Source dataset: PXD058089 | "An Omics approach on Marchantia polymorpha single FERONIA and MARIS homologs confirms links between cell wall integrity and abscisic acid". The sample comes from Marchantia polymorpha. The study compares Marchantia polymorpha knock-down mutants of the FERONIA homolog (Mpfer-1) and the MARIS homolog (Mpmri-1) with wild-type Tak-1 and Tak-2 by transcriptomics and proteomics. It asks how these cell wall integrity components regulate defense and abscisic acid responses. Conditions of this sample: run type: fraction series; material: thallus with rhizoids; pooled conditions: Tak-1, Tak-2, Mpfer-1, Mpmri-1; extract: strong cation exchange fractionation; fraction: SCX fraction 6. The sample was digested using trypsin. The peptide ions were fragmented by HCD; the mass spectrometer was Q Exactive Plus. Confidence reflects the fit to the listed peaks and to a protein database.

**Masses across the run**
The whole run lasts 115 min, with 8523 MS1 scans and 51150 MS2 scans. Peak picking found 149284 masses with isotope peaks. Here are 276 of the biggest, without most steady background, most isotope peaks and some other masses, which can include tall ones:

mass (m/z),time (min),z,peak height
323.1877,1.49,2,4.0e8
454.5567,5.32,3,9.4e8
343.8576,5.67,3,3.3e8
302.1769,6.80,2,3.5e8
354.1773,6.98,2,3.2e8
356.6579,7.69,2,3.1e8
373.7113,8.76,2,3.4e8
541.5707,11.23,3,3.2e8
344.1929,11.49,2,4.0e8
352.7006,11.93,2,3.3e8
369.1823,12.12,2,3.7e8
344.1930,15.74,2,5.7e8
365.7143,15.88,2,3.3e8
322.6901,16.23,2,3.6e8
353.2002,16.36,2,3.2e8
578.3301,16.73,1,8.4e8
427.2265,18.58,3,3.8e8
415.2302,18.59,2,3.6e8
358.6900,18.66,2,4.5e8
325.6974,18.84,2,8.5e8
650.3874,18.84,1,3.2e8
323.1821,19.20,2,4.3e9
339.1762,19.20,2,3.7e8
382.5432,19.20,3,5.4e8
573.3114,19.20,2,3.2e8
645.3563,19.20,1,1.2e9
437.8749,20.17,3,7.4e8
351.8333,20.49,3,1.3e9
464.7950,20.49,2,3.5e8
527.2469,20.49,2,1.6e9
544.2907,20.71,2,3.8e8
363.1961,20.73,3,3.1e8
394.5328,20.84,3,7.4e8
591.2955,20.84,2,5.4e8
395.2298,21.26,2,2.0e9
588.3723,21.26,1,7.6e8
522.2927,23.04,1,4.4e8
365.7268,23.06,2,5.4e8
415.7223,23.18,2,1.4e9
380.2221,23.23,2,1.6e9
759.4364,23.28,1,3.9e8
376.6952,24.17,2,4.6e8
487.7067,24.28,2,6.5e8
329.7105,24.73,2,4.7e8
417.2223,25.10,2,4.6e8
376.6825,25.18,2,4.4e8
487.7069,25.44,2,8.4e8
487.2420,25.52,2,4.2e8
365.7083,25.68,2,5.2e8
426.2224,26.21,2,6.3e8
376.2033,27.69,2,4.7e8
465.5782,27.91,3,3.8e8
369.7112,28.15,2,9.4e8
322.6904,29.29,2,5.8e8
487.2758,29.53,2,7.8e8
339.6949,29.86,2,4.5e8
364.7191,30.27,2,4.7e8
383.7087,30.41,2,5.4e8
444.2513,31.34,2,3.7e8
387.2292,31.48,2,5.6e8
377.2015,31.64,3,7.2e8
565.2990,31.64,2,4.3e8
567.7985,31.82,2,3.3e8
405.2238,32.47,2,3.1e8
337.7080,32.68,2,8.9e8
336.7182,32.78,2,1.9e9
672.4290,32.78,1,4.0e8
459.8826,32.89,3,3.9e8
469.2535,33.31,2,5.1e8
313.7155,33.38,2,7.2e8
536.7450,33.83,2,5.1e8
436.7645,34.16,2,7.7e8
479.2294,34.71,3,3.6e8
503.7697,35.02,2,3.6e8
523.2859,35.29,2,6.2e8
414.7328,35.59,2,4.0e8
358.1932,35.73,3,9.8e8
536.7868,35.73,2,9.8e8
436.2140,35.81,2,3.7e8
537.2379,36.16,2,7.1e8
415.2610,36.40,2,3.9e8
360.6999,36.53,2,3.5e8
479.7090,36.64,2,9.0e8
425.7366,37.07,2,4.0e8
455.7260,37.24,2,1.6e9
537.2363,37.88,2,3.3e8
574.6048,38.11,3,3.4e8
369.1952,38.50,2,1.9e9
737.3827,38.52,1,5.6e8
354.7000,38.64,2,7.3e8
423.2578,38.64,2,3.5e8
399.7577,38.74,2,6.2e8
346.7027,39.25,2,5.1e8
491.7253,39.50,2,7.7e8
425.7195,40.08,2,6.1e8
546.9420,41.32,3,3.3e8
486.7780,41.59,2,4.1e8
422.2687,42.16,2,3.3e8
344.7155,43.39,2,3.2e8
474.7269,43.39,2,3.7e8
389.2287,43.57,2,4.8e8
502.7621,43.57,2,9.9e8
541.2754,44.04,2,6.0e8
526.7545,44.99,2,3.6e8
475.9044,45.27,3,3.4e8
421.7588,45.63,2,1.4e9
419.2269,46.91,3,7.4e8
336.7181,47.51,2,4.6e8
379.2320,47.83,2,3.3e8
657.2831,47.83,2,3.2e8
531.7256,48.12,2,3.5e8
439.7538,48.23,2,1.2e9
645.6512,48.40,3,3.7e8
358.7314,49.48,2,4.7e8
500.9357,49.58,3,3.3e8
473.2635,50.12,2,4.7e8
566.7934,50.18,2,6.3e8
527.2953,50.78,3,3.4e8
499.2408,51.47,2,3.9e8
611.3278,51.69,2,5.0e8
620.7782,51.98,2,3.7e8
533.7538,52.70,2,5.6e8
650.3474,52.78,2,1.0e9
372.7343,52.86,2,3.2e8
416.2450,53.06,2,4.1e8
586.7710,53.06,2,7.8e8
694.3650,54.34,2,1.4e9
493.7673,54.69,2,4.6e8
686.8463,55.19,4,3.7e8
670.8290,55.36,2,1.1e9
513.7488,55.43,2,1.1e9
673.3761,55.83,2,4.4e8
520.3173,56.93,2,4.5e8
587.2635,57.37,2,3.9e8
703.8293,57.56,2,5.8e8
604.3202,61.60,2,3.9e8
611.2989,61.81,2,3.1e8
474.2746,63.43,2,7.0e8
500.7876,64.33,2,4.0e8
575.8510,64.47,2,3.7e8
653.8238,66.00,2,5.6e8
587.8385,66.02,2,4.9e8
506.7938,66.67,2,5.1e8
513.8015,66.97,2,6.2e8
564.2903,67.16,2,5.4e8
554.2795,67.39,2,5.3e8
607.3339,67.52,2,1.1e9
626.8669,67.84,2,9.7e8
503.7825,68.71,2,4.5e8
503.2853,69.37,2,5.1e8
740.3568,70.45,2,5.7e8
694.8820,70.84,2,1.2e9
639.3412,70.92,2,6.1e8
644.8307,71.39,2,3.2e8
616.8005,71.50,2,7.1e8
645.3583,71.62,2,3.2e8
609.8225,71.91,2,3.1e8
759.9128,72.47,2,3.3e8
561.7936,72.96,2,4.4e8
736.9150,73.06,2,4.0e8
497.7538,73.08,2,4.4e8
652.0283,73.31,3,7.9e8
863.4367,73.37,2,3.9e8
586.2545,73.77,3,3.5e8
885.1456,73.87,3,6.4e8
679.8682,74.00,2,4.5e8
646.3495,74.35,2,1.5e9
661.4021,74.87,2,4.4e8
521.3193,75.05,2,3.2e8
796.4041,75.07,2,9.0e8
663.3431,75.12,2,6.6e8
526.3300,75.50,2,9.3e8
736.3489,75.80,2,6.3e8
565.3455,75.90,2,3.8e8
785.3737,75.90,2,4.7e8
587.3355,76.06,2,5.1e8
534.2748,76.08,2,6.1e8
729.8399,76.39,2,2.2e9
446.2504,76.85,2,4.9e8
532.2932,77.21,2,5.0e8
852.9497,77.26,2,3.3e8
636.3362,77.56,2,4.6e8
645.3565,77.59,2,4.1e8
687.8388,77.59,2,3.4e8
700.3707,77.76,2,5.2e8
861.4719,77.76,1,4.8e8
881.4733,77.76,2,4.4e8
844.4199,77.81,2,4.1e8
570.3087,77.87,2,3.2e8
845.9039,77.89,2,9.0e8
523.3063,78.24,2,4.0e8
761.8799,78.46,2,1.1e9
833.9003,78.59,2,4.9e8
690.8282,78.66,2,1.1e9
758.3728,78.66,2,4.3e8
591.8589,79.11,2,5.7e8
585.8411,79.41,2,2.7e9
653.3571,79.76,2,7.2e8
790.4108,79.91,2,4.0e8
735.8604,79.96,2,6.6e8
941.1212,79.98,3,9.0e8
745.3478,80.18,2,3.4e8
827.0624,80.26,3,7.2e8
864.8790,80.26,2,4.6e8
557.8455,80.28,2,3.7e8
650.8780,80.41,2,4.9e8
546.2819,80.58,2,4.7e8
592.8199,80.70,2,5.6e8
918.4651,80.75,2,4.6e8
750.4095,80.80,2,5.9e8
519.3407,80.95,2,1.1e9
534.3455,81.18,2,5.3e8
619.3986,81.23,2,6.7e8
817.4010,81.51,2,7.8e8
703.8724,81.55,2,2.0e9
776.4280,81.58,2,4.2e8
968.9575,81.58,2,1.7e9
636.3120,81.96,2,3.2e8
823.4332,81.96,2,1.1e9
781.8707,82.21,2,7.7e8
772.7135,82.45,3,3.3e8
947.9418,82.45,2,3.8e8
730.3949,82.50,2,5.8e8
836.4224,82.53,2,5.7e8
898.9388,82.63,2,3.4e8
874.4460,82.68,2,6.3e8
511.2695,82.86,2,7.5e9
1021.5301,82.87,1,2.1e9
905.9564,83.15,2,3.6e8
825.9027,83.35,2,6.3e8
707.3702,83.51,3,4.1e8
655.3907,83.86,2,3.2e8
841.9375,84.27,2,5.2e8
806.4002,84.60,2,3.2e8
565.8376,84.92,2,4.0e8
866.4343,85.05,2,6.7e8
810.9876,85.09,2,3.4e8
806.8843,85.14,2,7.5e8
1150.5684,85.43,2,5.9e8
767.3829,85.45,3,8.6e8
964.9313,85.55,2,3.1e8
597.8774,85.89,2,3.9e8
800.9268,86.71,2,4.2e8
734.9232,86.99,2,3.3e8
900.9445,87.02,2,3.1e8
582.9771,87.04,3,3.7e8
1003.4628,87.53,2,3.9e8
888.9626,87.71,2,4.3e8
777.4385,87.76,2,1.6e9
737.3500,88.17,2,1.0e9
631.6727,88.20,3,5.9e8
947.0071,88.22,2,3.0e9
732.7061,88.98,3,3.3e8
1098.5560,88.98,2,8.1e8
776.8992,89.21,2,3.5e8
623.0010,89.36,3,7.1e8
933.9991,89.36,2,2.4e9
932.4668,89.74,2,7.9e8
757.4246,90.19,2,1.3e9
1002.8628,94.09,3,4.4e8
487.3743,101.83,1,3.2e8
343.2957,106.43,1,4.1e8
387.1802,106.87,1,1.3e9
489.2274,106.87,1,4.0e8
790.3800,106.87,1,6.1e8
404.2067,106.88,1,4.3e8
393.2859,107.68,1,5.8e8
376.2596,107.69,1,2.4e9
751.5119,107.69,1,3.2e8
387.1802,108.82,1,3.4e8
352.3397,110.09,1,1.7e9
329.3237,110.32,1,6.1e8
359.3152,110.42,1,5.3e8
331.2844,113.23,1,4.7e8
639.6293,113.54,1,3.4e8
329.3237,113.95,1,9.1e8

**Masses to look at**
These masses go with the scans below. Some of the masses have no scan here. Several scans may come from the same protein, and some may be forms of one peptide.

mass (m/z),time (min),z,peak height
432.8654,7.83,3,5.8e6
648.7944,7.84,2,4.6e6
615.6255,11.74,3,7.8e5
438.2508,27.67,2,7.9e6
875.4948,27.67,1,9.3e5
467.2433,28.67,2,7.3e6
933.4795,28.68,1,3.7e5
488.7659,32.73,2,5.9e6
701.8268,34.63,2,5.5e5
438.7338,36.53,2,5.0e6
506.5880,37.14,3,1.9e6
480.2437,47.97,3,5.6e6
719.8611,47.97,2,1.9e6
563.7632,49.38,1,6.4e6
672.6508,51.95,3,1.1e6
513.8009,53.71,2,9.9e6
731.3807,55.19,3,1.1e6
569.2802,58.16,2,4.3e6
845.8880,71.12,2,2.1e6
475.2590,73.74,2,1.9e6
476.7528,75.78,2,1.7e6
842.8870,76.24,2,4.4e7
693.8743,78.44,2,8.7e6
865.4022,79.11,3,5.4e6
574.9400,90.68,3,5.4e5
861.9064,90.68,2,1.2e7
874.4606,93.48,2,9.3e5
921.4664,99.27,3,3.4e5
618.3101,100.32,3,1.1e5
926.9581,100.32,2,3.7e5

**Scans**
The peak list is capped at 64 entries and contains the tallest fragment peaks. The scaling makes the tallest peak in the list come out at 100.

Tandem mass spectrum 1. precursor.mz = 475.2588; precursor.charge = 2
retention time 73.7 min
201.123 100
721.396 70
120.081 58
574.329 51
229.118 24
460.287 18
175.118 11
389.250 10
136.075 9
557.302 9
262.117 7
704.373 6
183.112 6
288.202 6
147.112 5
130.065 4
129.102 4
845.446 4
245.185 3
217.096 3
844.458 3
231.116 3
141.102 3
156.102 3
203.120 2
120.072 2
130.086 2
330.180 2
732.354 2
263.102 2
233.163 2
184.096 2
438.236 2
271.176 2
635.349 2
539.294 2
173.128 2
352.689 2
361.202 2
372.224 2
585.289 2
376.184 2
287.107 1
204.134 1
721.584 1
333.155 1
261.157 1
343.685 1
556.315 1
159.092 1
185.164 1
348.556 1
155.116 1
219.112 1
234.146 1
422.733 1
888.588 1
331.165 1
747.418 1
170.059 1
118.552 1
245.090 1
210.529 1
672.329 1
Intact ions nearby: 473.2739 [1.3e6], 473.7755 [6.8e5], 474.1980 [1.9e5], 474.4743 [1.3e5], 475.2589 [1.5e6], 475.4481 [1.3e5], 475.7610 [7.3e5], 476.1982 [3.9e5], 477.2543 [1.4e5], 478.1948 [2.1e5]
Labelled peaks:
175.118 y1 +R
288.202 y2 +L
389.250 y3 +T
460.287 y4 +A
574.329 y5 +N
721.396 y6 +F
361.202 y6++
229.118 b2 +DL
376.184 b3 +F
271.176 y2-NH3
372.224 y3-NH3
556.315 y5-H2O
557.302 y5-NH3
704.373 y6-NH3
352.689 y6-NH3++
201.123 a2
233.163 int(LF-CO)
261.157 int(LF)
262.117 int(FN)
333.155 int(FNA)
120.081 immonium F
Likeliest peptide: DLFNATLR
Estimated probability: 0.99

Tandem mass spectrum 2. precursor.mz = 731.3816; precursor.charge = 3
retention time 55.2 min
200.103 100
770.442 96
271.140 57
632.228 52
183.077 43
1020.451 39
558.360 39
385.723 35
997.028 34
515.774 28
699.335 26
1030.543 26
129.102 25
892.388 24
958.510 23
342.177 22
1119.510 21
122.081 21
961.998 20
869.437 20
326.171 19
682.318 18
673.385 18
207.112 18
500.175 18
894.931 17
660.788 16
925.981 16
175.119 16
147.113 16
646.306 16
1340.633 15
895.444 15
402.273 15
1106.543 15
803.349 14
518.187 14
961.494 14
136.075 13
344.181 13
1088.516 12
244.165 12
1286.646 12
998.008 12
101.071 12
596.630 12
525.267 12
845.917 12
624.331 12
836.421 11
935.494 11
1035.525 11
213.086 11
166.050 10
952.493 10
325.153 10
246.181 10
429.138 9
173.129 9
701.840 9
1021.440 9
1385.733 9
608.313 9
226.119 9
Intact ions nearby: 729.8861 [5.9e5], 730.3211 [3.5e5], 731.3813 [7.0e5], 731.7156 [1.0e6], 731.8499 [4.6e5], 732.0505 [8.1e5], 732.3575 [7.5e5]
Labelled peaks: -
Likeliest peptide: no confident match

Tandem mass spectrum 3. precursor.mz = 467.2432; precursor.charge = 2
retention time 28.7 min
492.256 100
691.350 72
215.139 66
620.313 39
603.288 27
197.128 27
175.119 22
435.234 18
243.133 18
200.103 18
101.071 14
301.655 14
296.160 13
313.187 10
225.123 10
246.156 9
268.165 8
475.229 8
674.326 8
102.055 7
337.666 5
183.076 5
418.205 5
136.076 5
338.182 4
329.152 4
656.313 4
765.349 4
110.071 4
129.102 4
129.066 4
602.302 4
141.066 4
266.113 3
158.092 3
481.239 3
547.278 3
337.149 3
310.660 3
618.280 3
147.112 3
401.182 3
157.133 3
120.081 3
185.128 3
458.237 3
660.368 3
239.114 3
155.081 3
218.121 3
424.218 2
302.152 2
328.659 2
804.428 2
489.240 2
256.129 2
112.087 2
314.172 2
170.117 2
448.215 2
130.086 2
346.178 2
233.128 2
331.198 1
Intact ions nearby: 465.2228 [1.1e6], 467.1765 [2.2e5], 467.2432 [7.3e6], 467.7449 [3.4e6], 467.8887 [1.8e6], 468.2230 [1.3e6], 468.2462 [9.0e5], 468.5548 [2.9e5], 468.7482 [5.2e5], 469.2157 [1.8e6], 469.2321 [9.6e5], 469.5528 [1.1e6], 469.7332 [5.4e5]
Labelled peaks:
175.119 y1 +R
338.182 y2 +Y
435.234 y3 +P
492.256 y4 +G
620.313 y5 +Q
310.660 y5++
691.350 y6 +A
346.178 y6++
804.428 y7 +L
243.133 b2 +EL
314.172 b3 +A
158.092 y1-NH3
418.205 y3-NH3
475.229 y4-NH3
603.288 y5-NH3
674.326 y6-NH3
337.666 y6-NH3++
225.123 b2-H2O
296.160 b3-H2O
424.218 b4-H2O
481.239 b5-H2O
102.055 a1
215.139 a2
458.237 p-H2O++
155.081 int(GP)
157.133 int(LA-CO)
185.128 int(LA)
200.103 int(AQ)
313.187 int(LAQ)
101.071 immonium Q
112.087 immonium R-NH3
136.076 immonium Y
Likeliest peptide: ELAQGPYR
Estimated probability: 0.99

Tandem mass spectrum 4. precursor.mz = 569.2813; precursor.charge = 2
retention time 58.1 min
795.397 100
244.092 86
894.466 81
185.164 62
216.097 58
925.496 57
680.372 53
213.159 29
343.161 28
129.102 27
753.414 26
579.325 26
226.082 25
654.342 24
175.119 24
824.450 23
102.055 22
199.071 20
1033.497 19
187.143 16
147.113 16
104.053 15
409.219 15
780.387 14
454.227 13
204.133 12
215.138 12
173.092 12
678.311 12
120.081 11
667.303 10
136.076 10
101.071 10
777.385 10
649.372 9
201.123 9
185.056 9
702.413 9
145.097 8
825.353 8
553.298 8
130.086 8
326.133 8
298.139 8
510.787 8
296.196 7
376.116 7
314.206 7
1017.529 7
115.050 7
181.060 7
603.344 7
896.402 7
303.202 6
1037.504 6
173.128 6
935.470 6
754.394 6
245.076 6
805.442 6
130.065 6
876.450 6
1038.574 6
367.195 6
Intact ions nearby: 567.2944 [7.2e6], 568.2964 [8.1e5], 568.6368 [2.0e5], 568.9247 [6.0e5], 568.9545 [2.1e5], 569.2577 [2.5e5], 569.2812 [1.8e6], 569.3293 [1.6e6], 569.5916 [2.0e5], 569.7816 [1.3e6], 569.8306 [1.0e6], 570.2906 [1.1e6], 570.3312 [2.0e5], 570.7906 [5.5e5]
Labelled peaks:
175.119 y1 +R
409.219 y3 +SF
579.325 y5 +GL
680.372 y6 +T
795.397 y7 +D
894.466 y8 +V
244.092 b2 +NE
343.161 b3 +V
777.385 y7-H2O
876.450 y8-H2O
226.082 b2-H2O
326.133 b3-NH3
216.097 a2
173.128 int(LS-CO)
201.123 int(LS)
102.055 immonium E
120.081 immonium F
Likeliest peptide: NEVDTGLSFR
Estimated probability: 0.99
Further peaks fit a co-eluting peptide: VLTAVTVSGYK/2 at m/z 569.33, with y1 147.113, b2 213.159, b3 314.206, y3 367.195, y4 454.227, y5 553.298, y6 654.342, y7 753.414, y8 824.450, y9 925.496

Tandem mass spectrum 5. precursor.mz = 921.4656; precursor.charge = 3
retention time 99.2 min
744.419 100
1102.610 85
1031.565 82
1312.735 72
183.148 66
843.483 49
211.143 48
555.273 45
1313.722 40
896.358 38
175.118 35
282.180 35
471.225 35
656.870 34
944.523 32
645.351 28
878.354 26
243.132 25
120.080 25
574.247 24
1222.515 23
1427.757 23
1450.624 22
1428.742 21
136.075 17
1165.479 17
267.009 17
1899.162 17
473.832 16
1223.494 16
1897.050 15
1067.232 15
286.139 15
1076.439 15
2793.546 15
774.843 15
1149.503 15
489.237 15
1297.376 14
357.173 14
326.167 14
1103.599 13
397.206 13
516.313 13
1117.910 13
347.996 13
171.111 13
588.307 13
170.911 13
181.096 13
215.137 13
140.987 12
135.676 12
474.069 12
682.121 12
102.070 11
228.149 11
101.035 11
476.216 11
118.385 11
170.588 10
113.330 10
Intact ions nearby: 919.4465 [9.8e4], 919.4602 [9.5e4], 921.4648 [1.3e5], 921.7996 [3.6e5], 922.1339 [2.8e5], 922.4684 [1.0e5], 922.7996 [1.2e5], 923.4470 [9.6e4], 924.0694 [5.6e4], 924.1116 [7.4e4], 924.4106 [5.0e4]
Labelled peaks:
175.118 y1 +R
516.313 y4 +DLI
645.351 y5 +E
744.419 y6 +V
843.483 y7 +V
944.523 y8 +T
1031.565 y9 +S
1102.610 y10 +A
1312.735 y12 +PI
656.870 y12++
1427.757 y13 +D
243.132 b2 +EL
489.237 b4 +VM[Oxidation]
896.358 b7 +YDE
1165.479 b10 +PTA
1222.515 b11 +G
1450.624 b13 +LD
471.225 b4-H2O
878.354 b7-H2O
1076.439 b9-H2O
215.137 a2
171.111 int(GL)
183.148 int(PI-CO)
211.143 int(PI)
282.180 int(PIA)
286.139 int(GLD)
326.167 int(LDP)
357.173 int(AGLD)
397.206 int(DPIA)
555.273 int(PTAGLD)
136.075 immonium Y
Likeliest peptide: ELVM[Oxidation]YDEPTAGLDPIASTVVEDLIR
Estimated probability: 0.99

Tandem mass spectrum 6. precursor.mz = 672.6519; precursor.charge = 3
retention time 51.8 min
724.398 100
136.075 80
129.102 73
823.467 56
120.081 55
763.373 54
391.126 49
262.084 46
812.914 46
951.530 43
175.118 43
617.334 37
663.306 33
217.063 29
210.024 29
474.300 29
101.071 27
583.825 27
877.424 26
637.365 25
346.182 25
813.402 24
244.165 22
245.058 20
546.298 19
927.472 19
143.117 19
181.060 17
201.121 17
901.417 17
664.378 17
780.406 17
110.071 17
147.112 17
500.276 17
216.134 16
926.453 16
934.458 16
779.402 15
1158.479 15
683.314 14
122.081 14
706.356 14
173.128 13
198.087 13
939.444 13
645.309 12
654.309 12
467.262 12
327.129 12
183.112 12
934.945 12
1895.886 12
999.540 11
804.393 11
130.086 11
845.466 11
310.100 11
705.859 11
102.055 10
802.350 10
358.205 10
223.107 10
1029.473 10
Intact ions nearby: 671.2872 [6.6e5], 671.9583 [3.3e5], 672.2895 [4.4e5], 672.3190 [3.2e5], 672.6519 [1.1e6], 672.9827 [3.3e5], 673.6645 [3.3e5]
Labelled peaks: -
Likeliest peptide: none found

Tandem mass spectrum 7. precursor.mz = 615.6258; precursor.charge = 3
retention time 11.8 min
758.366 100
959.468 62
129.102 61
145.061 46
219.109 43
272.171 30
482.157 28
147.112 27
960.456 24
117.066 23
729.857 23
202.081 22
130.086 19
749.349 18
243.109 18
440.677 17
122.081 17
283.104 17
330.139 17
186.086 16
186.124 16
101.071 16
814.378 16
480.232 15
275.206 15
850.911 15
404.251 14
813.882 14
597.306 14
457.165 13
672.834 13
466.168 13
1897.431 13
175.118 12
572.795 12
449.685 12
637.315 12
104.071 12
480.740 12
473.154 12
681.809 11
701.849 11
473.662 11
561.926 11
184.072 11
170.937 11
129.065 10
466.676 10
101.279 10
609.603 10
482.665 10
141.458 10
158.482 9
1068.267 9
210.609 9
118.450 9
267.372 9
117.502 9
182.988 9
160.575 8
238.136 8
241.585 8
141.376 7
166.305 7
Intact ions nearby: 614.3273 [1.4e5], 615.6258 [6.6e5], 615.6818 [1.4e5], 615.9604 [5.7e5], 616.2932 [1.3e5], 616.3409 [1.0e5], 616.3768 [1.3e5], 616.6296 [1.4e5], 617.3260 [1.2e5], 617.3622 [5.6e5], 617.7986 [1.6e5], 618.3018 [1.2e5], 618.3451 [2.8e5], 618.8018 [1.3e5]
Labelled peaks:
147.112 y1 +K
275.206 y2 +K
404.251 y3 +E
959.468 y8
480.232 y8++
572.795 y10++ +GK
637.315 y11++ +E
672.834 y12++ +A
729.857 y14++ +GG
758.366 y15++ +G
850.911 y17++ +GQ
145.061 b2 +SG
202.081 b3 +G
330.139 b4 +Q
129.102 y1-H2O
130.086 y1-NH3
813.882 y16-NH3++
184.072 b3-H2O
117.066 a2
129.065 int(GA)
186.086 int(GQ)
186.124 int(GK)
243.109 int(GGQ)
101.071 immonium Q
814.378 y16-NH3++ isotope
Likeliest peptide: SGGQGGGAEGKPLDDDEKK
Estimated probability: 0.99

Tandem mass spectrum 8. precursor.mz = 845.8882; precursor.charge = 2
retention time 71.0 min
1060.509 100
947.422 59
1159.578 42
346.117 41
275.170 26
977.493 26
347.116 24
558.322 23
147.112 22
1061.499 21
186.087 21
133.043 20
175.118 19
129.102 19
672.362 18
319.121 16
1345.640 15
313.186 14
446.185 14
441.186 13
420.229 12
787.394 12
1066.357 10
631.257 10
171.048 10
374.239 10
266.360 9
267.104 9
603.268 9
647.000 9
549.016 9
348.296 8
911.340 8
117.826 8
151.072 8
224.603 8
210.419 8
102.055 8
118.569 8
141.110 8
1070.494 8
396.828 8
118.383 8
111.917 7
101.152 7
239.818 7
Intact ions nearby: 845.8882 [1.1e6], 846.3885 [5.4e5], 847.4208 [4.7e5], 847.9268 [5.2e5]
Labelled peaks:
147.112 y1 +K
275.170 y3 +GA
374.239 y4 +V
558.322 y6 +PS
672.362 y7 +N
787.394 y8 +D
947.422 y9 +C[Carbamidomethyl]
1060.509 y10 +L
1159.578 y11 +V
1345.640 y12 +W
186.087 b2 +GQ
346.117 b3 +C[Carbamidomethyl]
631.257 b5 +WV
129.102 y1-H2O
603.268 a5
319.121 int(C[Carbamidomethyl]W-CO)
347.116 int(C[Carbamidomethyl]W)
446.185 int(C[Carbamidomethyl]WV)
133.043 immonium C(cam)
Likeliest peptide: GQC[Carbamidomethyl]WVLC[Carbamidomethyl]DNPSVGAK
Estimated probability: 0.99

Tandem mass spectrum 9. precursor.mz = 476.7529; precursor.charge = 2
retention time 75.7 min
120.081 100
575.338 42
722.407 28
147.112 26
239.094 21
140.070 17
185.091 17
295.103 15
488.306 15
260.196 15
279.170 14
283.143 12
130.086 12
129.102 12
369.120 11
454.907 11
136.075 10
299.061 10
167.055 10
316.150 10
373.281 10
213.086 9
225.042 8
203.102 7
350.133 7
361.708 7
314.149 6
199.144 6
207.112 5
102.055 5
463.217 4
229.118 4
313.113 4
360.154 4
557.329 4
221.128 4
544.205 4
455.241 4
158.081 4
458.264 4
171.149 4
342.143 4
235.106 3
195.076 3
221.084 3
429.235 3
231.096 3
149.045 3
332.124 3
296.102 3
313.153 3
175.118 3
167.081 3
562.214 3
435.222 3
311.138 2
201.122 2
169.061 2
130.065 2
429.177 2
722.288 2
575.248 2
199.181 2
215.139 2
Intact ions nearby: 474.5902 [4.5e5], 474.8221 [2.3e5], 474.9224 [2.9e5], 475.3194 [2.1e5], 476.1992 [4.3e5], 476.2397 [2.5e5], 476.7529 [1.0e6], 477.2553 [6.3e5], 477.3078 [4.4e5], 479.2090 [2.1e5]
Labelled peaks:
147.112 y1 +K
260.196 y2 +L
373.281 y3 +L
488.306 y4 +D
575.338 y5 +S
722.407 y6 +F
361.708 y6++
231.096 b2 +ET
129.102 y1-H2O
130.086 y1-NH3
557.329 y5-H2O
279.170 y5-H2O++
213.086 b2-H2O
360.154 b3-H2O
562.214 b5-H2O
102.055 a1
203.102 a2
201.122 int(DL-CO)
207.112 int(FS-CO)
229.118 int(DL)
235.106 int(FS)
316.150 int(SDL)
332.124 int(FSD-H2O)
350.133 int(FSD)
429.235 int(SDLL)
463.217 int(FSDL)
120.081 immonium F
Likeliest peptide: ETFSDLLK
Estimated probability: 0.99

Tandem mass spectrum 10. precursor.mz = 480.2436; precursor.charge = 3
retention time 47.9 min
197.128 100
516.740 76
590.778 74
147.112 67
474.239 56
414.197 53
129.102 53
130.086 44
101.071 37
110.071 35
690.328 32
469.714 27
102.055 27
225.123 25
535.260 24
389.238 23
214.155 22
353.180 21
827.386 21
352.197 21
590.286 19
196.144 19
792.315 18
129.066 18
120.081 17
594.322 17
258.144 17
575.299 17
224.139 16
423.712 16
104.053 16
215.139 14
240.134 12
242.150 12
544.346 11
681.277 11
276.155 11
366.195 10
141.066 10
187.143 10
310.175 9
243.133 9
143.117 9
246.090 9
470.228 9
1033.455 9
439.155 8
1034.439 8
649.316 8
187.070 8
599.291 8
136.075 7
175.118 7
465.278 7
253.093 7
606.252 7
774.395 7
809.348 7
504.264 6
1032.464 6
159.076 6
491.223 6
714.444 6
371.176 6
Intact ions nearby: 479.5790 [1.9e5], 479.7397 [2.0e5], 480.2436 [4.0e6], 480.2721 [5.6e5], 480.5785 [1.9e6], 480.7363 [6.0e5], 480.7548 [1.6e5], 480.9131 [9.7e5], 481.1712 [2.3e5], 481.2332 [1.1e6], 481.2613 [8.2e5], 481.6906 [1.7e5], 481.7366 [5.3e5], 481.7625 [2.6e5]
Labelled peaks:
147.112 y1 +K
276.155 y2 +E
389.238 y3 +L
504.264 y4 +D
575.299 y5 +A
690.328 y6 +D
827.386 y7 +H
414.197 y7++
535.260 y9++ +LE
599.291 y10++ +Q
242.150 b2 +QL
129.102 y1-H2O
130.086 y1-NH3
258.144 y2-H2O
469.714 y8-H2O++
590.286 y10-H2O++
590.778 y10-NH3++
224.139 b2-H2O
225.123 b2-NH3
352.197 b3-H2O
353.180 b3-NH3
465.278 b4-H2O
594.322 b5-H2O
366.195 b6-H2O++
423.712 b7-H2O++
1032.464 b9-H2O
1033.455 b9-NH3
516.740 b9-H2O++
101.071 a1
214.155 a2
474.239 p-H2O+++
159.076 int(DA-CO)
187.070 int(DA)
215.139 int(LE-CO)
243.133 int(LE)
253.093 int(HD)
439.155 int(HDAD)
102.055 immonium E
110.071 immonium H
Likeliest peptide: QLQLEHDADLEK
Estimated probability: 0.99

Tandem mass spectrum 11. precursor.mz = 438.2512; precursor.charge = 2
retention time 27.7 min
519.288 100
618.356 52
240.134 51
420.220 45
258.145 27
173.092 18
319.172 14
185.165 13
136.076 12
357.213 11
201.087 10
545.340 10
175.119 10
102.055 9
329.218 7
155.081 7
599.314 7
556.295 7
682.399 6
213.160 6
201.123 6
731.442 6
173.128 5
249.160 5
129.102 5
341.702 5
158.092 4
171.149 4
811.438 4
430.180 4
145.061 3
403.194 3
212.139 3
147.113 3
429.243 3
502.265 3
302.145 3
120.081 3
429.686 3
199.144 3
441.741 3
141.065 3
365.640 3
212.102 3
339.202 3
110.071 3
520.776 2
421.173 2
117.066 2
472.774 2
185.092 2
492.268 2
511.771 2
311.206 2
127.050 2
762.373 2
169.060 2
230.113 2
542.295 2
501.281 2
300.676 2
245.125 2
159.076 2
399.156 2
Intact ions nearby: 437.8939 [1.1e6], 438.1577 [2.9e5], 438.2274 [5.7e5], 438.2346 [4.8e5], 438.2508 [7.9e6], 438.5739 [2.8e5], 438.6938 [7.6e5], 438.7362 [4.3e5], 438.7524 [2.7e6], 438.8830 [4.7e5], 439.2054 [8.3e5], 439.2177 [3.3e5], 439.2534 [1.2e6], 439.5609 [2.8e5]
Labelled peaks:
175.119 y1 +R
319.172 y3 +GS
420.220 y4 +T
519.288 y5 +V
618.356 y6 +V
731.442 y7 +L
145.061 b2 +GS
258.145 b3 +L
357.213 b4 +V
158.092 y1-NH3
245.125 y2-NH3
302.145 y3-NH3
403.194 y4-NH3
501.281 y5-H2O
502.265 y5-NH3
300.676 y6-H2O++
127.050 b2-H2O
240.134 b3-H2O
339.202 b4-H2O
117.066 a2
329.218 a4
429.243 p-H2O++
141.065 int(TG-H2O)
159.076 int(TG)
171.149 int(VV-CO)
173.128 int(SL-CO)
185.165 int(LV-CO)
199.144 int(VV)
201.123 int(SL)
213.160 int(LV)
Likeliest peptide: GSLVVTGSR
Estimated probability: 0.99

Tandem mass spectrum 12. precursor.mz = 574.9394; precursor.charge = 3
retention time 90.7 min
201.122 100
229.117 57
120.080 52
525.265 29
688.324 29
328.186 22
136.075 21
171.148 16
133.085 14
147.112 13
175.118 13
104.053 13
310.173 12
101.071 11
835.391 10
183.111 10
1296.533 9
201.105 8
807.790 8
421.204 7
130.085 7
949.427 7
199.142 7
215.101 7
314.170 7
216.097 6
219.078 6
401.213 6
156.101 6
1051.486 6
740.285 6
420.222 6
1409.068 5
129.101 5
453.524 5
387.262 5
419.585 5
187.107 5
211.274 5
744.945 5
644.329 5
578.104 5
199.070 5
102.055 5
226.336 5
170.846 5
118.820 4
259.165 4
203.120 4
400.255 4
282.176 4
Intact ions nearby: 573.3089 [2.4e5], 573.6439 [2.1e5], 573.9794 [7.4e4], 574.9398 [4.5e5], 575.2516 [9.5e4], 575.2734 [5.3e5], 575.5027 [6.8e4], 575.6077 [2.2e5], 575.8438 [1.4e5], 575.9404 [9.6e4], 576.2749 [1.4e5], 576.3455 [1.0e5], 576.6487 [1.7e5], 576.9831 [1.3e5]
Labelled peaks:
147.112 y1 +K
310.173 y2 +Y
525.265 y4 +SQ
688.324 y5 +Y
835.391 y6 +F
949.427 y7 +N
1296.533 y10 +DMT
229.117 b2 +DL
328.186 b3 +V
129.101 y1-H2O
130.085 y1-NH3
420.222 y3-H2O
421.204 y3-NH3
201.122 a2
171.148 int(VV-CO)
187.107 int(VD-CO)
199.142 int(VV)
215.101 int(VD)
216.097 int(TN)
314.170 int(VVD)
101.071 immonium Q
104.053 immonium M
120.080 immonium F
136.075 immonium Y
Likeliest peptide: DLVVDMTNFYSQYK
Estimated probability: 0.99

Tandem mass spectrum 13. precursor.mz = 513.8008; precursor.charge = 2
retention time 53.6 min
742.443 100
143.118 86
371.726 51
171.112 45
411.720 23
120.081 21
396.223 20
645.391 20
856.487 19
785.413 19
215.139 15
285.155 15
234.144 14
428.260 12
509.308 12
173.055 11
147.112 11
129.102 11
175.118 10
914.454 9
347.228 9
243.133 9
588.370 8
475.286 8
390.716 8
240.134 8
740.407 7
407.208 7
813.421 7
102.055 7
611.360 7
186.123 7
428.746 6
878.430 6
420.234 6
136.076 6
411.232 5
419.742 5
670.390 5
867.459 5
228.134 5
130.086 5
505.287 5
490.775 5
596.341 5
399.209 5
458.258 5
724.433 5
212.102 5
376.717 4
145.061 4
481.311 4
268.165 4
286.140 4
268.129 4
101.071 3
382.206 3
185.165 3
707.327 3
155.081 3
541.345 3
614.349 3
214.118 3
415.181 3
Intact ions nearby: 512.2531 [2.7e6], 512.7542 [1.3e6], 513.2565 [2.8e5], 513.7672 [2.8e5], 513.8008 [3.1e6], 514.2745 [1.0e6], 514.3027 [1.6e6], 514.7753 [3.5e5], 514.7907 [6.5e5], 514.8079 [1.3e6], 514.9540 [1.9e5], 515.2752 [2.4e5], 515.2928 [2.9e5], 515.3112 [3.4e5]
Labelled peaks:
147.112 y1 +K
234.144 y2 +S
347.228 y3 +I
475.286 y4 +Q
588.370 y5 +L
645.391 y6 +G
742.443 y7 +P
371.726 y7++
856.487 y8 +N
428.746 y8++
171.112 b2 +GL
285.155 b3 +N
382.206 b4 +P
129.102 y1-H2O
130.086 y1-NH3
458.258 y4-NH3
724.433 y7-H2O
419.742 y8-H2O++
420.234 y8-NH3++
268.129 b3-NH3
143.118 a2
505.287 p-NH3++
155.081 int(PG)
212.102 int(NP)
228.134 int(LN)
268.165 int(PGL)
396.223 int(PGLQ)
509.308 int(PGLQI)
596.341 int(PGLQIS)
101.071 immonium Q
Likeliest peptide: GLNPGLQISK
Estimated probability: 0.99
Further peaks fit a co-eluting peptide: IEDELPGVR/2 at m/z 514.27, with y1 175.118, b2 243.133, y4 428.260, y5 541.345, y6 670.390, y7 785.413, y8 914.454

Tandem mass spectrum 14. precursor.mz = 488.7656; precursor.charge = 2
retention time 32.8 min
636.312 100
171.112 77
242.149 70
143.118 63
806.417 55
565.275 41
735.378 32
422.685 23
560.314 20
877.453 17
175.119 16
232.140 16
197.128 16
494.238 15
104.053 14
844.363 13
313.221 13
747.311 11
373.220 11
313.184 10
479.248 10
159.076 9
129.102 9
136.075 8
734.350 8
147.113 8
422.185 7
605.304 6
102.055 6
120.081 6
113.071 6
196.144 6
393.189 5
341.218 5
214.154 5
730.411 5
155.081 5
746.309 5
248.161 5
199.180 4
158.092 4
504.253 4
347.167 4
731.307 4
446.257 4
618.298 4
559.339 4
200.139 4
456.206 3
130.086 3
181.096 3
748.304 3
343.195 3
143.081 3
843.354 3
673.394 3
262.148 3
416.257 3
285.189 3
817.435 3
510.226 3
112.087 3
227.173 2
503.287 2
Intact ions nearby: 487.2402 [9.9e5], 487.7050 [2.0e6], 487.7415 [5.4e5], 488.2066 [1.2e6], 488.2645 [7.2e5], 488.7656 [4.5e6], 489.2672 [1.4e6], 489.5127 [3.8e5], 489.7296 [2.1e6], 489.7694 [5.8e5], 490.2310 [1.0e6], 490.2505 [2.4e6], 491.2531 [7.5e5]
Labelled peaks:
175.119 y1 +R
262.148 y2 +S
393.189 y3 +M
494.238 y4 +T
565.275 y5 +A
636.312 y6 +A
735.378 y7 +V
806.417 y8 +A
877.453 y9 +A
171.112 b2 +VA
242.149 b3 +A
341.218 b4 +V
158.092 y1-NH3
618.298 y6-H2O
143.118 a2
214.154 a3
313.221 a4
143.081 int(AA)
313.184 int(AAVA)
343.195 int(VAAT)
104.053 immonium M
112.087 immonium R-NH3
Likeliest peptide: VAAVAATMSR
Estimated probability: 0.99

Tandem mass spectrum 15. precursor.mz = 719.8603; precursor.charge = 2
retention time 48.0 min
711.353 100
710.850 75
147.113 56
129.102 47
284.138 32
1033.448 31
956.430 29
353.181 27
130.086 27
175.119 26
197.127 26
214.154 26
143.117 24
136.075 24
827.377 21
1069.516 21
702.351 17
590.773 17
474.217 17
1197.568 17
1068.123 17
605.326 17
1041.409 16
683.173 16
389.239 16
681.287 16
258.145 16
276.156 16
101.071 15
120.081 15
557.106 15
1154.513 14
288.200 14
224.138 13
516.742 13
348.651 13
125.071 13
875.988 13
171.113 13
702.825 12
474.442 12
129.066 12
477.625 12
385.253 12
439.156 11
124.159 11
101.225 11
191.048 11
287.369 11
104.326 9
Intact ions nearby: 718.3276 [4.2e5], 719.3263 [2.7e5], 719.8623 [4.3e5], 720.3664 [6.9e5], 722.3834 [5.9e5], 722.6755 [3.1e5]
The same neutral mass as scan 10, at another charge and at about the same time. Shared peaks include that scan's y1, y2, y3 and y7.
Labelled peaks:
147.113 y1 +K
276.156 y2 +E
389.239 y3 +L
827.377 y7
956.430 y8 +E
1069.516 y9 +L
1197.568 y10 +Q
129.102 y1-H2O
130.086 y1-NH3
258.145 y2-H2O
590.773 y10-NH3++
224.138 b2-H2O
353.181 b3-NH3
1033.448 b9-NH3
516.742 b9-H2O++
101.071 a1
214.154 a2
710.850 p-H2O++
711.353 p-NH3++
439.156 int(HDAD)
Likeliest peptide: QLQLEHDADLEK
Estimated probability: 0.99

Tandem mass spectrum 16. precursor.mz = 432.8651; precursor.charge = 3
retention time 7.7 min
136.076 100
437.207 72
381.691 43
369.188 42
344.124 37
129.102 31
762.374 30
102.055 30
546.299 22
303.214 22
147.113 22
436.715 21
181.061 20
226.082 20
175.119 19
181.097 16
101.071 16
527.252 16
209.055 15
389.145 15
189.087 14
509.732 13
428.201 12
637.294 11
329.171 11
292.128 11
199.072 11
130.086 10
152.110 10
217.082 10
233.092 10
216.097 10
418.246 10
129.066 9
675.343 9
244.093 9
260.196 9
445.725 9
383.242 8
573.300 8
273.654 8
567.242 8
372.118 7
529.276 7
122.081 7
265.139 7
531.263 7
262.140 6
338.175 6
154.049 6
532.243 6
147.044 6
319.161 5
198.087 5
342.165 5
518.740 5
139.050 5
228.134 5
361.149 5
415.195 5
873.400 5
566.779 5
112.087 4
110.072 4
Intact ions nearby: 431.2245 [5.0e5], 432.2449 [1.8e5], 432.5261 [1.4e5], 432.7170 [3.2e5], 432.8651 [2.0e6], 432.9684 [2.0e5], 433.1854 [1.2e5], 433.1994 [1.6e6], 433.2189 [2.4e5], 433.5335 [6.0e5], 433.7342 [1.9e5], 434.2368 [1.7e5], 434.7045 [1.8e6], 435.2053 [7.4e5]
Labelled peaks:
147.113 y1 +K
303.214 y2 +R
152.110 y2++
546.299 y4 +QD
273.654 y4++
675.343 y5 +E
338.175 y5++
762.374 y6 +S
381.691 y6++
445.725 y7++ +Q
527.252 y8++ +Y
244.093 b2 +EN
129.102 y1-H2O
130.086 y1-NH3
529.276 y4-NH3
265.139 y4-NH3++
329.171 y5-H2O++
873.400 y7-NH3
436.715 y7-H2O++
437.207 y7-NH3++
518.740 y8-NH3++
226.082 b2-H2O
389.145 b3-H2O
102.055 a1
216.097 a2
189.087 int(SE-CO)
199.072 int(SE-H2O)
217.082 int(SE)
292.128 int(YQ)
101.071 immonium Q
112.087 immonium R-NH3
136.076 immonium Y
Likeliest peptide: ENYQSEQDRK
Estimated probability: 0.99

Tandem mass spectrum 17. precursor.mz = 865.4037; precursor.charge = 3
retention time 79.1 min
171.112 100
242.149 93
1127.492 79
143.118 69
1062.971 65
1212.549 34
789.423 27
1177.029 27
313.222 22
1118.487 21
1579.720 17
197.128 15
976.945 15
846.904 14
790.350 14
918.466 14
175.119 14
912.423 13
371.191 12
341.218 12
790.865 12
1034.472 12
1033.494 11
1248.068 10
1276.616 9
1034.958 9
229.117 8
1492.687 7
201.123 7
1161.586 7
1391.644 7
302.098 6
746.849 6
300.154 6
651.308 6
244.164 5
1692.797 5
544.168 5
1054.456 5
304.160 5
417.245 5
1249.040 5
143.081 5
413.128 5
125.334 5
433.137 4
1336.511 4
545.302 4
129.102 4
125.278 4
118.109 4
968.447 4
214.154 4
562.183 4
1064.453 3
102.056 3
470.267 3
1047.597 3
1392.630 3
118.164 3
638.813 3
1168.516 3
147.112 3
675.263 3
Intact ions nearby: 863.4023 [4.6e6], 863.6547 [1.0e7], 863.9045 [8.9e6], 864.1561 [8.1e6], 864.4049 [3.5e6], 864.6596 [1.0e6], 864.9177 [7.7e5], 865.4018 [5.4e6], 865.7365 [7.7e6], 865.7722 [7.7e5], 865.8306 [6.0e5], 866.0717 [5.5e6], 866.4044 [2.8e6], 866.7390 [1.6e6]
Labelled peaks:
175.119 y1 +R
304.160 y2 +E
417.245 y3 +L
545.302 y4 +Q
789.423 y6 +PF
918.466 y7 +E
1033.494 y8 +D
1161.586 y9 +K
1276.616 y10 +D
638.813 y10++
1391.644 y11 +D
1492.687 y12 +T
746.849 y12++
1579.720 y13 +S
1692.797 y14 +L
846.904 y14++
912.423 y15++ +M
976.945 y16++ +E
1062.971 y18++ +GD
1127.492 y19++ +E
1177.029 y20++ +V
1212.549 y21++ +A
1248.068 y22++ +A
171.112 b2 +VA
242.149 b3 +A
341.218 b4 +V
1054.456 y18-NH3++
1118.487 y19-H2O++
1168.516 y20-NH3++
143.118 a2
214.154 a3
313.222 a4
143.081 int(AA)
201.123 int(LS)
229.117 int(VE)
300.154 int(AVE)
302.098 int(EGD)
371.191 int(QLE)
433.137 int(GDEM)
102.056 immonium E
Likeliest peptide: VAAVEGDEMLSTDDKDEPFQLER
Estimated probability: 0.99

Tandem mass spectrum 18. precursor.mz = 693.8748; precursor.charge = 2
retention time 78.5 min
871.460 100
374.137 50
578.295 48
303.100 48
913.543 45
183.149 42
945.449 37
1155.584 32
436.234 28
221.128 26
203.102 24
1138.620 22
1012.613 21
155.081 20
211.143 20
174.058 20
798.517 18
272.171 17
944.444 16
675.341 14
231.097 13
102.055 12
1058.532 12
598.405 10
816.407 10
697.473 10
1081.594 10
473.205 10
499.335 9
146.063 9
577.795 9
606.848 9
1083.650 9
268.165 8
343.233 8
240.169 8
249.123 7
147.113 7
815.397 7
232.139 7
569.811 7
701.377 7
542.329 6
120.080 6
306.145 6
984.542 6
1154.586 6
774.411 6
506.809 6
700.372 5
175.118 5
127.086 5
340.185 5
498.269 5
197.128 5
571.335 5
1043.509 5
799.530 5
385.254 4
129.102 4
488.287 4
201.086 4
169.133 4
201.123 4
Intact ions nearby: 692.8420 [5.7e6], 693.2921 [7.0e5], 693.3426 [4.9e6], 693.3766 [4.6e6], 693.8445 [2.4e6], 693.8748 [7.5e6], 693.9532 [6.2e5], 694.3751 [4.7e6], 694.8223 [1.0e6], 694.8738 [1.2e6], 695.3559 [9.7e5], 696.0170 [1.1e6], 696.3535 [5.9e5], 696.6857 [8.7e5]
Labelled peaks:
175.118 y1 +R
232.139 y2 +G
675.341 y6
774.411 y7 +V
871.460 y8 +P
436.234 y8++
984.542 y9 +L
1081.594 y10 +P
1138.620 y11 +G
569.811 y11++
249.123 b2 +TF
306.145 b3 +G
498.269 b5-H2O
221.128 a2
268.165 int(GPL)
102.055 immonium E
120.080 immonium F
Likeliest peptide: TFGPLPVSNIEGR
Estimated probability: 0.99
Further peaks fit a co-eluting peptide: TEPIEDEWIPR/2 at m/z 692.84, with b2 231.097, y2 272.171, y3 385.254, y4 571.335, y5 700.372, y6 815.397, y7 944.444, y9 1154.586

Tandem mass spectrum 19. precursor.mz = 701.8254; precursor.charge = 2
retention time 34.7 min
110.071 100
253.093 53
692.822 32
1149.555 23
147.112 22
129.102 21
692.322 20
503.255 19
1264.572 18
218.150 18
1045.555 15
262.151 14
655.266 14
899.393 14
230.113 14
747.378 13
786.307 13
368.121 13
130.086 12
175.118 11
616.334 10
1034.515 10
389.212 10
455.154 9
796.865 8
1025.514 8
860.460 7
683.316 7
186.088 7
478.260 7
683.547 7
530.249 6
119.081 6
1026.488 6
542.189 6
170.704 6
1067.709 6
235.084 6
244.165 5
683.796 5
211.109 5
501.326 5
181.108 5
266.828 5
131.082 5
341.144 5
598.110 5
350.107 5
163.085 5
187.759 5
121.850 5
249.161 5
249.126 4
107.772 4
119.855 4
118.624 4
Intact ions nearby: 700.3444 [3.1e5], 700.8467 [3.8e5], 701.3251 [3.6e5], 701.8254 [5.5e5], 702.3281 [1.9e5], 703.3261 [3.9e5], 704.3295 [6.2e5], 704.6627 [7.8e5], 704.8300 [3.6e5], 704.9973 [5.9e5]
Labelled peaks:
147.112 y1 +K
218.150 y2 +A
389.212 y4 +GN
503.255 y5 +N
616.334 y6 +L
747.378 y7 +M
860.460 y8 +L
1034.515 y10 +SS
1149.555 y11 +D
1264.572 y12 +D
253.093 b2 +HD
368.121 b3 +D
455.154 b4 +S
542.189 b5 +S
655.266 b6 +L
786.307 b7 +M
899.393 b8 +L
129.102 y1-H2O
130.086 y1-NH3
235.084 b2-H2O
350.107 b3-H2O
692.322 p-H2O++
692.822 p-NH3++
186.088 int(NA)
110.071 immonium H
Likeliest peptide: HDDSSLMLNGNAK with an M+1 precursor
Estimated probability: 0.99

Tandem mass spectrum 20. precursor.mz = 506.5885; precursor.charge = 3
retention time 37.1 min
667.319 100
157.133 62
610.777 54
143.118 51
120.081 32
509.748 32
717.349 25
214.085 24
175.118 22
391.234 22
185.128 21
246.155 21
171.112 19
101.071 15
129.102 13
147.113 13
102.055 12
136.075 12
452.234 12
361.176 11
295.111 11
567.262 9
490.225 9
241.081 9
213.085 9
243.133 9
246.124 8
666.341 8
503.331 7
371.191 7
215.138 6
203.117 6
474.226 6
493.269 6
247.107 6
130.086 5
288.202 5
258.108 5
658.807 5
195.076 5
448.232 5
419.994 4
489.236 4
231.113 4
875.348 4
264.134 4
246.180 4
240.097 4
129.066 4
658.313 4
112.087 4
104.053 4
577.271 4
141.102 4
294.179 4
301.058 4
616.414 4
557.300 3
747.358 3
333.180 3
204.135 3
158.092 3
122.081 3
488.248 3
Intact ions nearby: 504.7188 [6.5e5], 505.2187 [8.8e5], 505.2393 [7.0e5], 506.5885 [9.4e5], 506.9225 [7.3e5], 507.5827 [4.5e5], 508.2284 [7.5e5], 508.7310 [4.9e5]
Labelled peaks:
175.118 y1 +R
747.358 y6
452.234 y7++ +R
509.748 y8++ +D
567.262 y9++ +D
610.777 y10++ +S
667.319 y11++ +I
185.128 b2 +AI
158.092 y1-NH3
658.313 y11-H2O++
658.807 y11-NH3++
157.133 a2
240.097 int(EQ-H2O)
258.108 int(EQ)
101.071 immonium Q
102.055 immonium E
112.087 immonium R-NH3
Likeliest peptide: AIISDDRVEQSER
Estimated probability: 0.99

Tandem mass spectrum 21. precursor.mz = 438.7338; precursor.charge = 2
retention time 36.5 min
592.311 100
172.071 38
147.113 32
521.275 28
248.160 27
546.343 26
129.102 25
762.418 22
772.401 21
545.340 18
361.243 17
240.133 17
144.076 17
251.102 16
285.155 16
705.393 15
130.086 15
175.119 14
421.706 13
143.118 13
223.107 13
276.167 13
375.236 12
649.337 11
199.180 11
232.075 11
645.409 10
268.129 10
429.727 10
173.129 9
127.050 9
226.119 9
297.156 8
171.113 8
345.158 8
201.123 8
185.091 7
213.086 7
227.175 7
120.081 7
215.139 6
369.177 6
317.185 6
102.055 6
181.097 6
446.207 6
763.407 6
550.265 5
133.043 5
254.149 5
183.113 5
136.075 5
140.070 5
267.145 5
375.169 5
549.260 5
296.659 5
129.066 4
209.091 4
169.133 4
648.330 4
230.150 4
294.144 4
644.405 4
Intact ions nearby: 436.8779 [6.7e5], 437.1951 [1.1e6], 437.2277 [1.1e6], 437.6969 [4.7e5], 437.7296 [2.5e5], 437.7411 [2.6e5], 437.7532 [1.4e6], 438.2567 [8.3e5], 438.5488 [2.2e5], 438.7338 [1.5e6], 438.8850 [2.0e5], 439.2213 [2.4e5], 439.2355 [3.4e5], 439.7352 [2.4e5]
Labelled peaks:
147.113 y1 +K
248.160 y2 +T
361.243 y3 +L
521.275 y4 +C[Carbamidomethyl]
592.311 y5 +A
296.659 y5++
705.393 y6 +L
762.418 y7 +G
172.071 b2 +NG
285.155 b3 +L
129.102 y1-H2O
130.086 y1-NH3
230.150 y2-H2O
267.145 b3-H2O
268.129 b3-NH3
144.076 a2
429.727 p-H2O++
143.118 int(GL-CO)
171.113 int(GL)
215.139 int(LT)
232.075 int(AC[Carbamidomethyl])
345.158 int(LAC[Carbamidomethyl])
375.169 int(C[Carbamidomethyl]LT)
446.207 int(AC[Carbamidomethyl]LT)
133.043 immonium C(cam)
Likeliest peptide: NGLAC[Carbamidomethyl]LTK
Estimated probability: 0.99

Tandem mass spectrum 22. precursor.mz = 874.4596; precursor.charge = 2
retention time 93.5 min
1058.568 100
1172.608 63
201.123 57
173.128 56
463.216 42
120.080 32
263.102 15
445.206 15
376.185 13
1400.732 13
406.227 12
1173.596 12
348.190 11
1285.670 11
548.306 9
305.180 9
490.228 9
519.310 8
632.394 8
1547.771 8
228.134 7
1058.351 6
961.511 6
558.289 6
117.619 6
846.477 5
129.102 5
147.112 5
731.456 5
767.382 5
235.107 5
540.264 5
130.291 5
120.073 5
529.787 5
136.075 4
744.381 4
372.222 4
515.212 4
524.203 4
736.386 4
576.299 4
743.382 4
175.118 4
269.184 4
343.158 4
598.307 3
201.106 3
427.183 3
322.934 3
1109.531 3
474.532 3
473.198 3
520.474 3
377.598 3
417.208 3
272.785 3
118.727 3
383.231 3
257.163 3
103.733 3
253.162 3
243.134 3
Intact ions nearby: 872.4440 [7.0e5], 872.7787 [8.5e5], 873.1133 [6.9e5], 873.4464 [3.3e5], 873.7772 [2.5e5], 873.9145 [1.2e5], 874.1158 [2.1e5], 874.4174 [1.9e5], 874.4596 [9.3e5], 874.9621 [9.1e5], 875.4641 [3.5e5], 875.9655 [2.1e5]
Labelled peaks:
147.112 y1 +K
305.180 y3 +SA
406.227 y4 +T
519.310 y5 +L
632.394 y6 +L
731.456 y7 +V
961.511 y9 +DD
1058.568 y10 +P
529.787 y10++
1172.608 y11 +N
1400.732 y13 +DI
1547.771 y14 +F
201.123 b2 +SI
348.190 b3 +F
463.216 b4 +D
576.299 b5 +I
129.102 y1-H2O
445.206 b4-H2O
558.289 b5-H2O
173.128 a2
548.306 a5
228.134 int(IN)
235.107 int(FD-CO)
263.102 int(FD)
343.158 int(DIN)
376.185 int(IFD)
427.183 int(PDDV)
490.228 int(FDIN)
540.264 int(PDDVL)
120.080 immonium F
Likeliest peptide: SIFDINPDDVLLTSAK
Estimated probability: 0.99

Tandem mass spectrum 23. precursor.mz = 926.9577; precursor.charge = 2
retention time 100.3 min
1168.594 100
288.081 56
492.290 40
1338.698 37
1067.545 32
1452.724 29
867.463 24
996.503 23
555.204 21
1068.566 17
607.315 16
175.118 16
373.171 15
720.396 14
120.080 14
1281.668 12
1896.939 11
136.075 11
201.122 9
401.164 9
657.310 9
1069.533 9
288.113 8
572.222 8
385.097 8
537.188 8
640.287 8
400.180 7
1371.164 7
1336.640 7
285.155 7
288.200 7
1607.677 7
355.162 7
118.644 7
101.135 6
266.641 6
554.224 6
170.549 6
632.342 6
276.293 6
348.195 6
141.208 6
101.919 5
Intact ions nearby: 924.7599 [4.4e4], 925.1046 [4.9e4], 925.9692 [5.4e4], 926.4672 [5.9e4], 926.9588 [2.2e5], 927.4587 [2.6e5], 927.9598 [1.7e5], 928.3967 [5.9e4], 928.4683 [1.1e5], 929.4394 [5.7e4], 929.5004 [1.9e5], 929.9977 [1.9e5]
Labelled peaks:
175.118 y1 +R
288.200 y2 +L
492.290 y4 +GF
607.315 y5 +D
720.396 y6 +I
867.463 y7 +F
996.503 y8 +E
1067.545 y9 +A
1168.594 y10 +T
1281.668 y11 +I
1338.698 y12 +G
1452.724 y13 +N
288.081 b3 +N[Deamidated]GD
401.164 b4 +I
572.222 b6 +NG
632.342 y11-H2O++
554.224 b6-H2O
555.204 b6-NH3
373.171 a4
285.155 int(ING)
400.180 int(GDIN)
120.080 immonium F
Likeliest peptide: N[Deamidated]GDINGITAEFIDGFLR
Estimated probability: 0.95

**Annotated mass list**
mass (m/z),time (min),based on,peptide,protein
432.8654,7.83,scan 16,ENYQSEQDRK,"Succinate dehydrogenase [ubiquinone] iron-sulfur subunit, mitochondrial (A0A176WFR5)"
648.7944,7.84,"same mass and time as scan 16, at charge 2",ENYQSEQDRK,"Succinate dehydrogenase [ubiquinone] iron-sulfur subunit, mitochondrial (A0A176WFR5)"
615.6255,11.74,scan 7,SGGQGGGAEGKPLDDDEKK,"Translation factor GUF1 homolog, mitochondrial (A0A176W4D2)"
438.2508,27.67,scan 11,GSLVVTGSR,SHSP domain-containing protein (A0A176W4U3)
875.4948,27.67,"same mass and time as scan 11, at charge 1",GSLVVTGSR,SHSP domain-containing protein (A0A176W4U3)
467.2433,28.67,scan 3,ELAQGPYR,SHSP domain-containing protein (A0A176W4U3)
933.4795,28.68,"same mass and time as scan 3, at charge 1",ELAQGPYR,SHSP domain-containing protein (A0A176W4U3)
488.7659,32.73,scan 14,VAAVAATMSR,CNNM transmembrane domain-containing protein (A0A176W2T7)
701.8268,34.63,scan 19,HDDSSLMLNGNAK with an M+1 precursor,ABC transporter domain-containing protein (A0AAF6B2Z2)
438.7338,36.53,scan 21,NGLAC[Carbamidomethyl]LTK,"Succinate dehydrogenase [ubiquinone] iron-sulfur subunit, mitochondrial (A0A176WFR5)"
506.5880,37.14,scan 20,AIISDDRVEQSER,ABC transporter domain-containing protein (A0AAF6B2Z2)
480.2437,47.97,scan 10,QLQLEHDADLEK,CNNM transmembrane domain-containing protein (A0A176W2T7)
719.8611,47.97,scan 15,QLQLEHDADLEK,CNNM transmembrane domain-containing protein (A0A176W2T7)
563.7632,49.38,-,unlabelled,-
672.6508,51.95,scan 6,unlabelled,-
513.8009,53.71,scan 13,GLNPGLQISK,"Succinate dehydrogenase [ubiquinone] iron-sulfur subunit, mitochondrial (A0A176WFR5)"
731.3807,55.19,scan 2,unlabelled,-
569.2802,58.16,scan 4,NEVDTGLSFR,"Succinate dehydrogenase [ubiquinone] iron-sulfur subunit, mitochondrial (A0A176WFR5)"
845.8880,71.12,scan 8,GQC[Carbamidomethyl]WVLC[Carbamidomethyl]DNPSVGAK,Peptidase S26 domain-containing protein (A0A176W907)
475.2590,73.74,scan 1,DLFNATLR,Peptidase S26 domain-containing protein (A0A176W907)
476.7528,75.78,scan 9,ETFSDLLK,"Translation factor GUF1 homolog, mitochondrial (A0A176W4D2)"
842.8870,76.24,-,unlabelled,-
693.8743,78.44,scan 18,TFGPLPVSNIEGR,Peptidase S26 domain-containing protein (A0A176W907)
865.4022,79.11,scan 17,VAAVEGDEMLSTDDKDEPFQLER,Peptidase S26 domain-containing protein (A0A176W907)
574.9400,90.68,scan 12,DLVVDMTNFYSQYK,"Succinate dehydrogenase [ubiquinone] iron-sulfur subunit, mitochondrial (A0A176WFR5)"
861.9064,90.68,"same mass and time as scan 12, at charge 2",DLVVDMTNFYSQYK,"Succinate dehydrogenase [ubiquinone] iron-sulfur subunit, mitochondrial (A0A176WFR5)"
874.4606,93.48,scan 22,SIFDINPDDVLLTSAK,"Translation factor GUF1 homolog, mitochondrial (A0A176W4D2)"
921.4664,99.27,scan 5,ELVM[Oxidation]YDEPTAGLDPIASTVVEDLIR,ABC transporter domain-containing protein (A0AAF6B2Z2)
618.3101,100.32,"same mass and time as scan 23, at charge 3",N[Deamidated]GDINGITAEFIDGFLR,SHSP domain-containing protein (A0A176W4U3)
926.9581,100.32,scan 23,N[Deamidated]GDINGITAEFIDGFLR,SHSP domain-containing protein (A0A176W4U3)

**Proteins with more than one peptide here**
- Scans 1, 8, 17 and 18: 4 peptides of Peptidase S26 domain-containing protein (AXG93_2255s1140, A0A176W907). These scans cover residues 33-40, 104-141 and 148-160 of its 201 residues.
- Scans 3, 11 and 23: 3 peptides of SHSP domain-containing protein (AXG93_4332s1130, A0A176W4U3). These scans cover residues 227-235, 258-265 and 273-289 of its 433 residues.
- Scans 4, 12, 13, 16 and 21: 5 peptides of Succinate dehydrogenase [ubiquinone] iron-sulfur subunit, mitochondrial (AXG93_2278s1690, A0A176WFR5). These scans cover residues 104-113, 132-139, 161-174, 192-201 and 279-288 of its 296 residues.
- Scans 5, 19 and 20: 3 peptides of ABC transporter domain-containing protein (Mp_3g20590, A0AAF6B2Z2). These scans cover residues 76-88 and 262-299 of its 374 residues.
- Scans 7, 9 and 22: 3 peptides of Translation factor GUF1 homolog, mitochondrial (AXG93_2334s1120, A0A176W4D2). These scans cover residues 236-251, 1174-1192 and 1228-1235 of its 2544 residues.
- Scans 10, 14 and 15: 2 peptides of CNNM transmembrane domain-containing protein (AXG93_1406s1080, A0A176W2T7). These scans cover residues 348-359 and 452-461 of its 527 residues.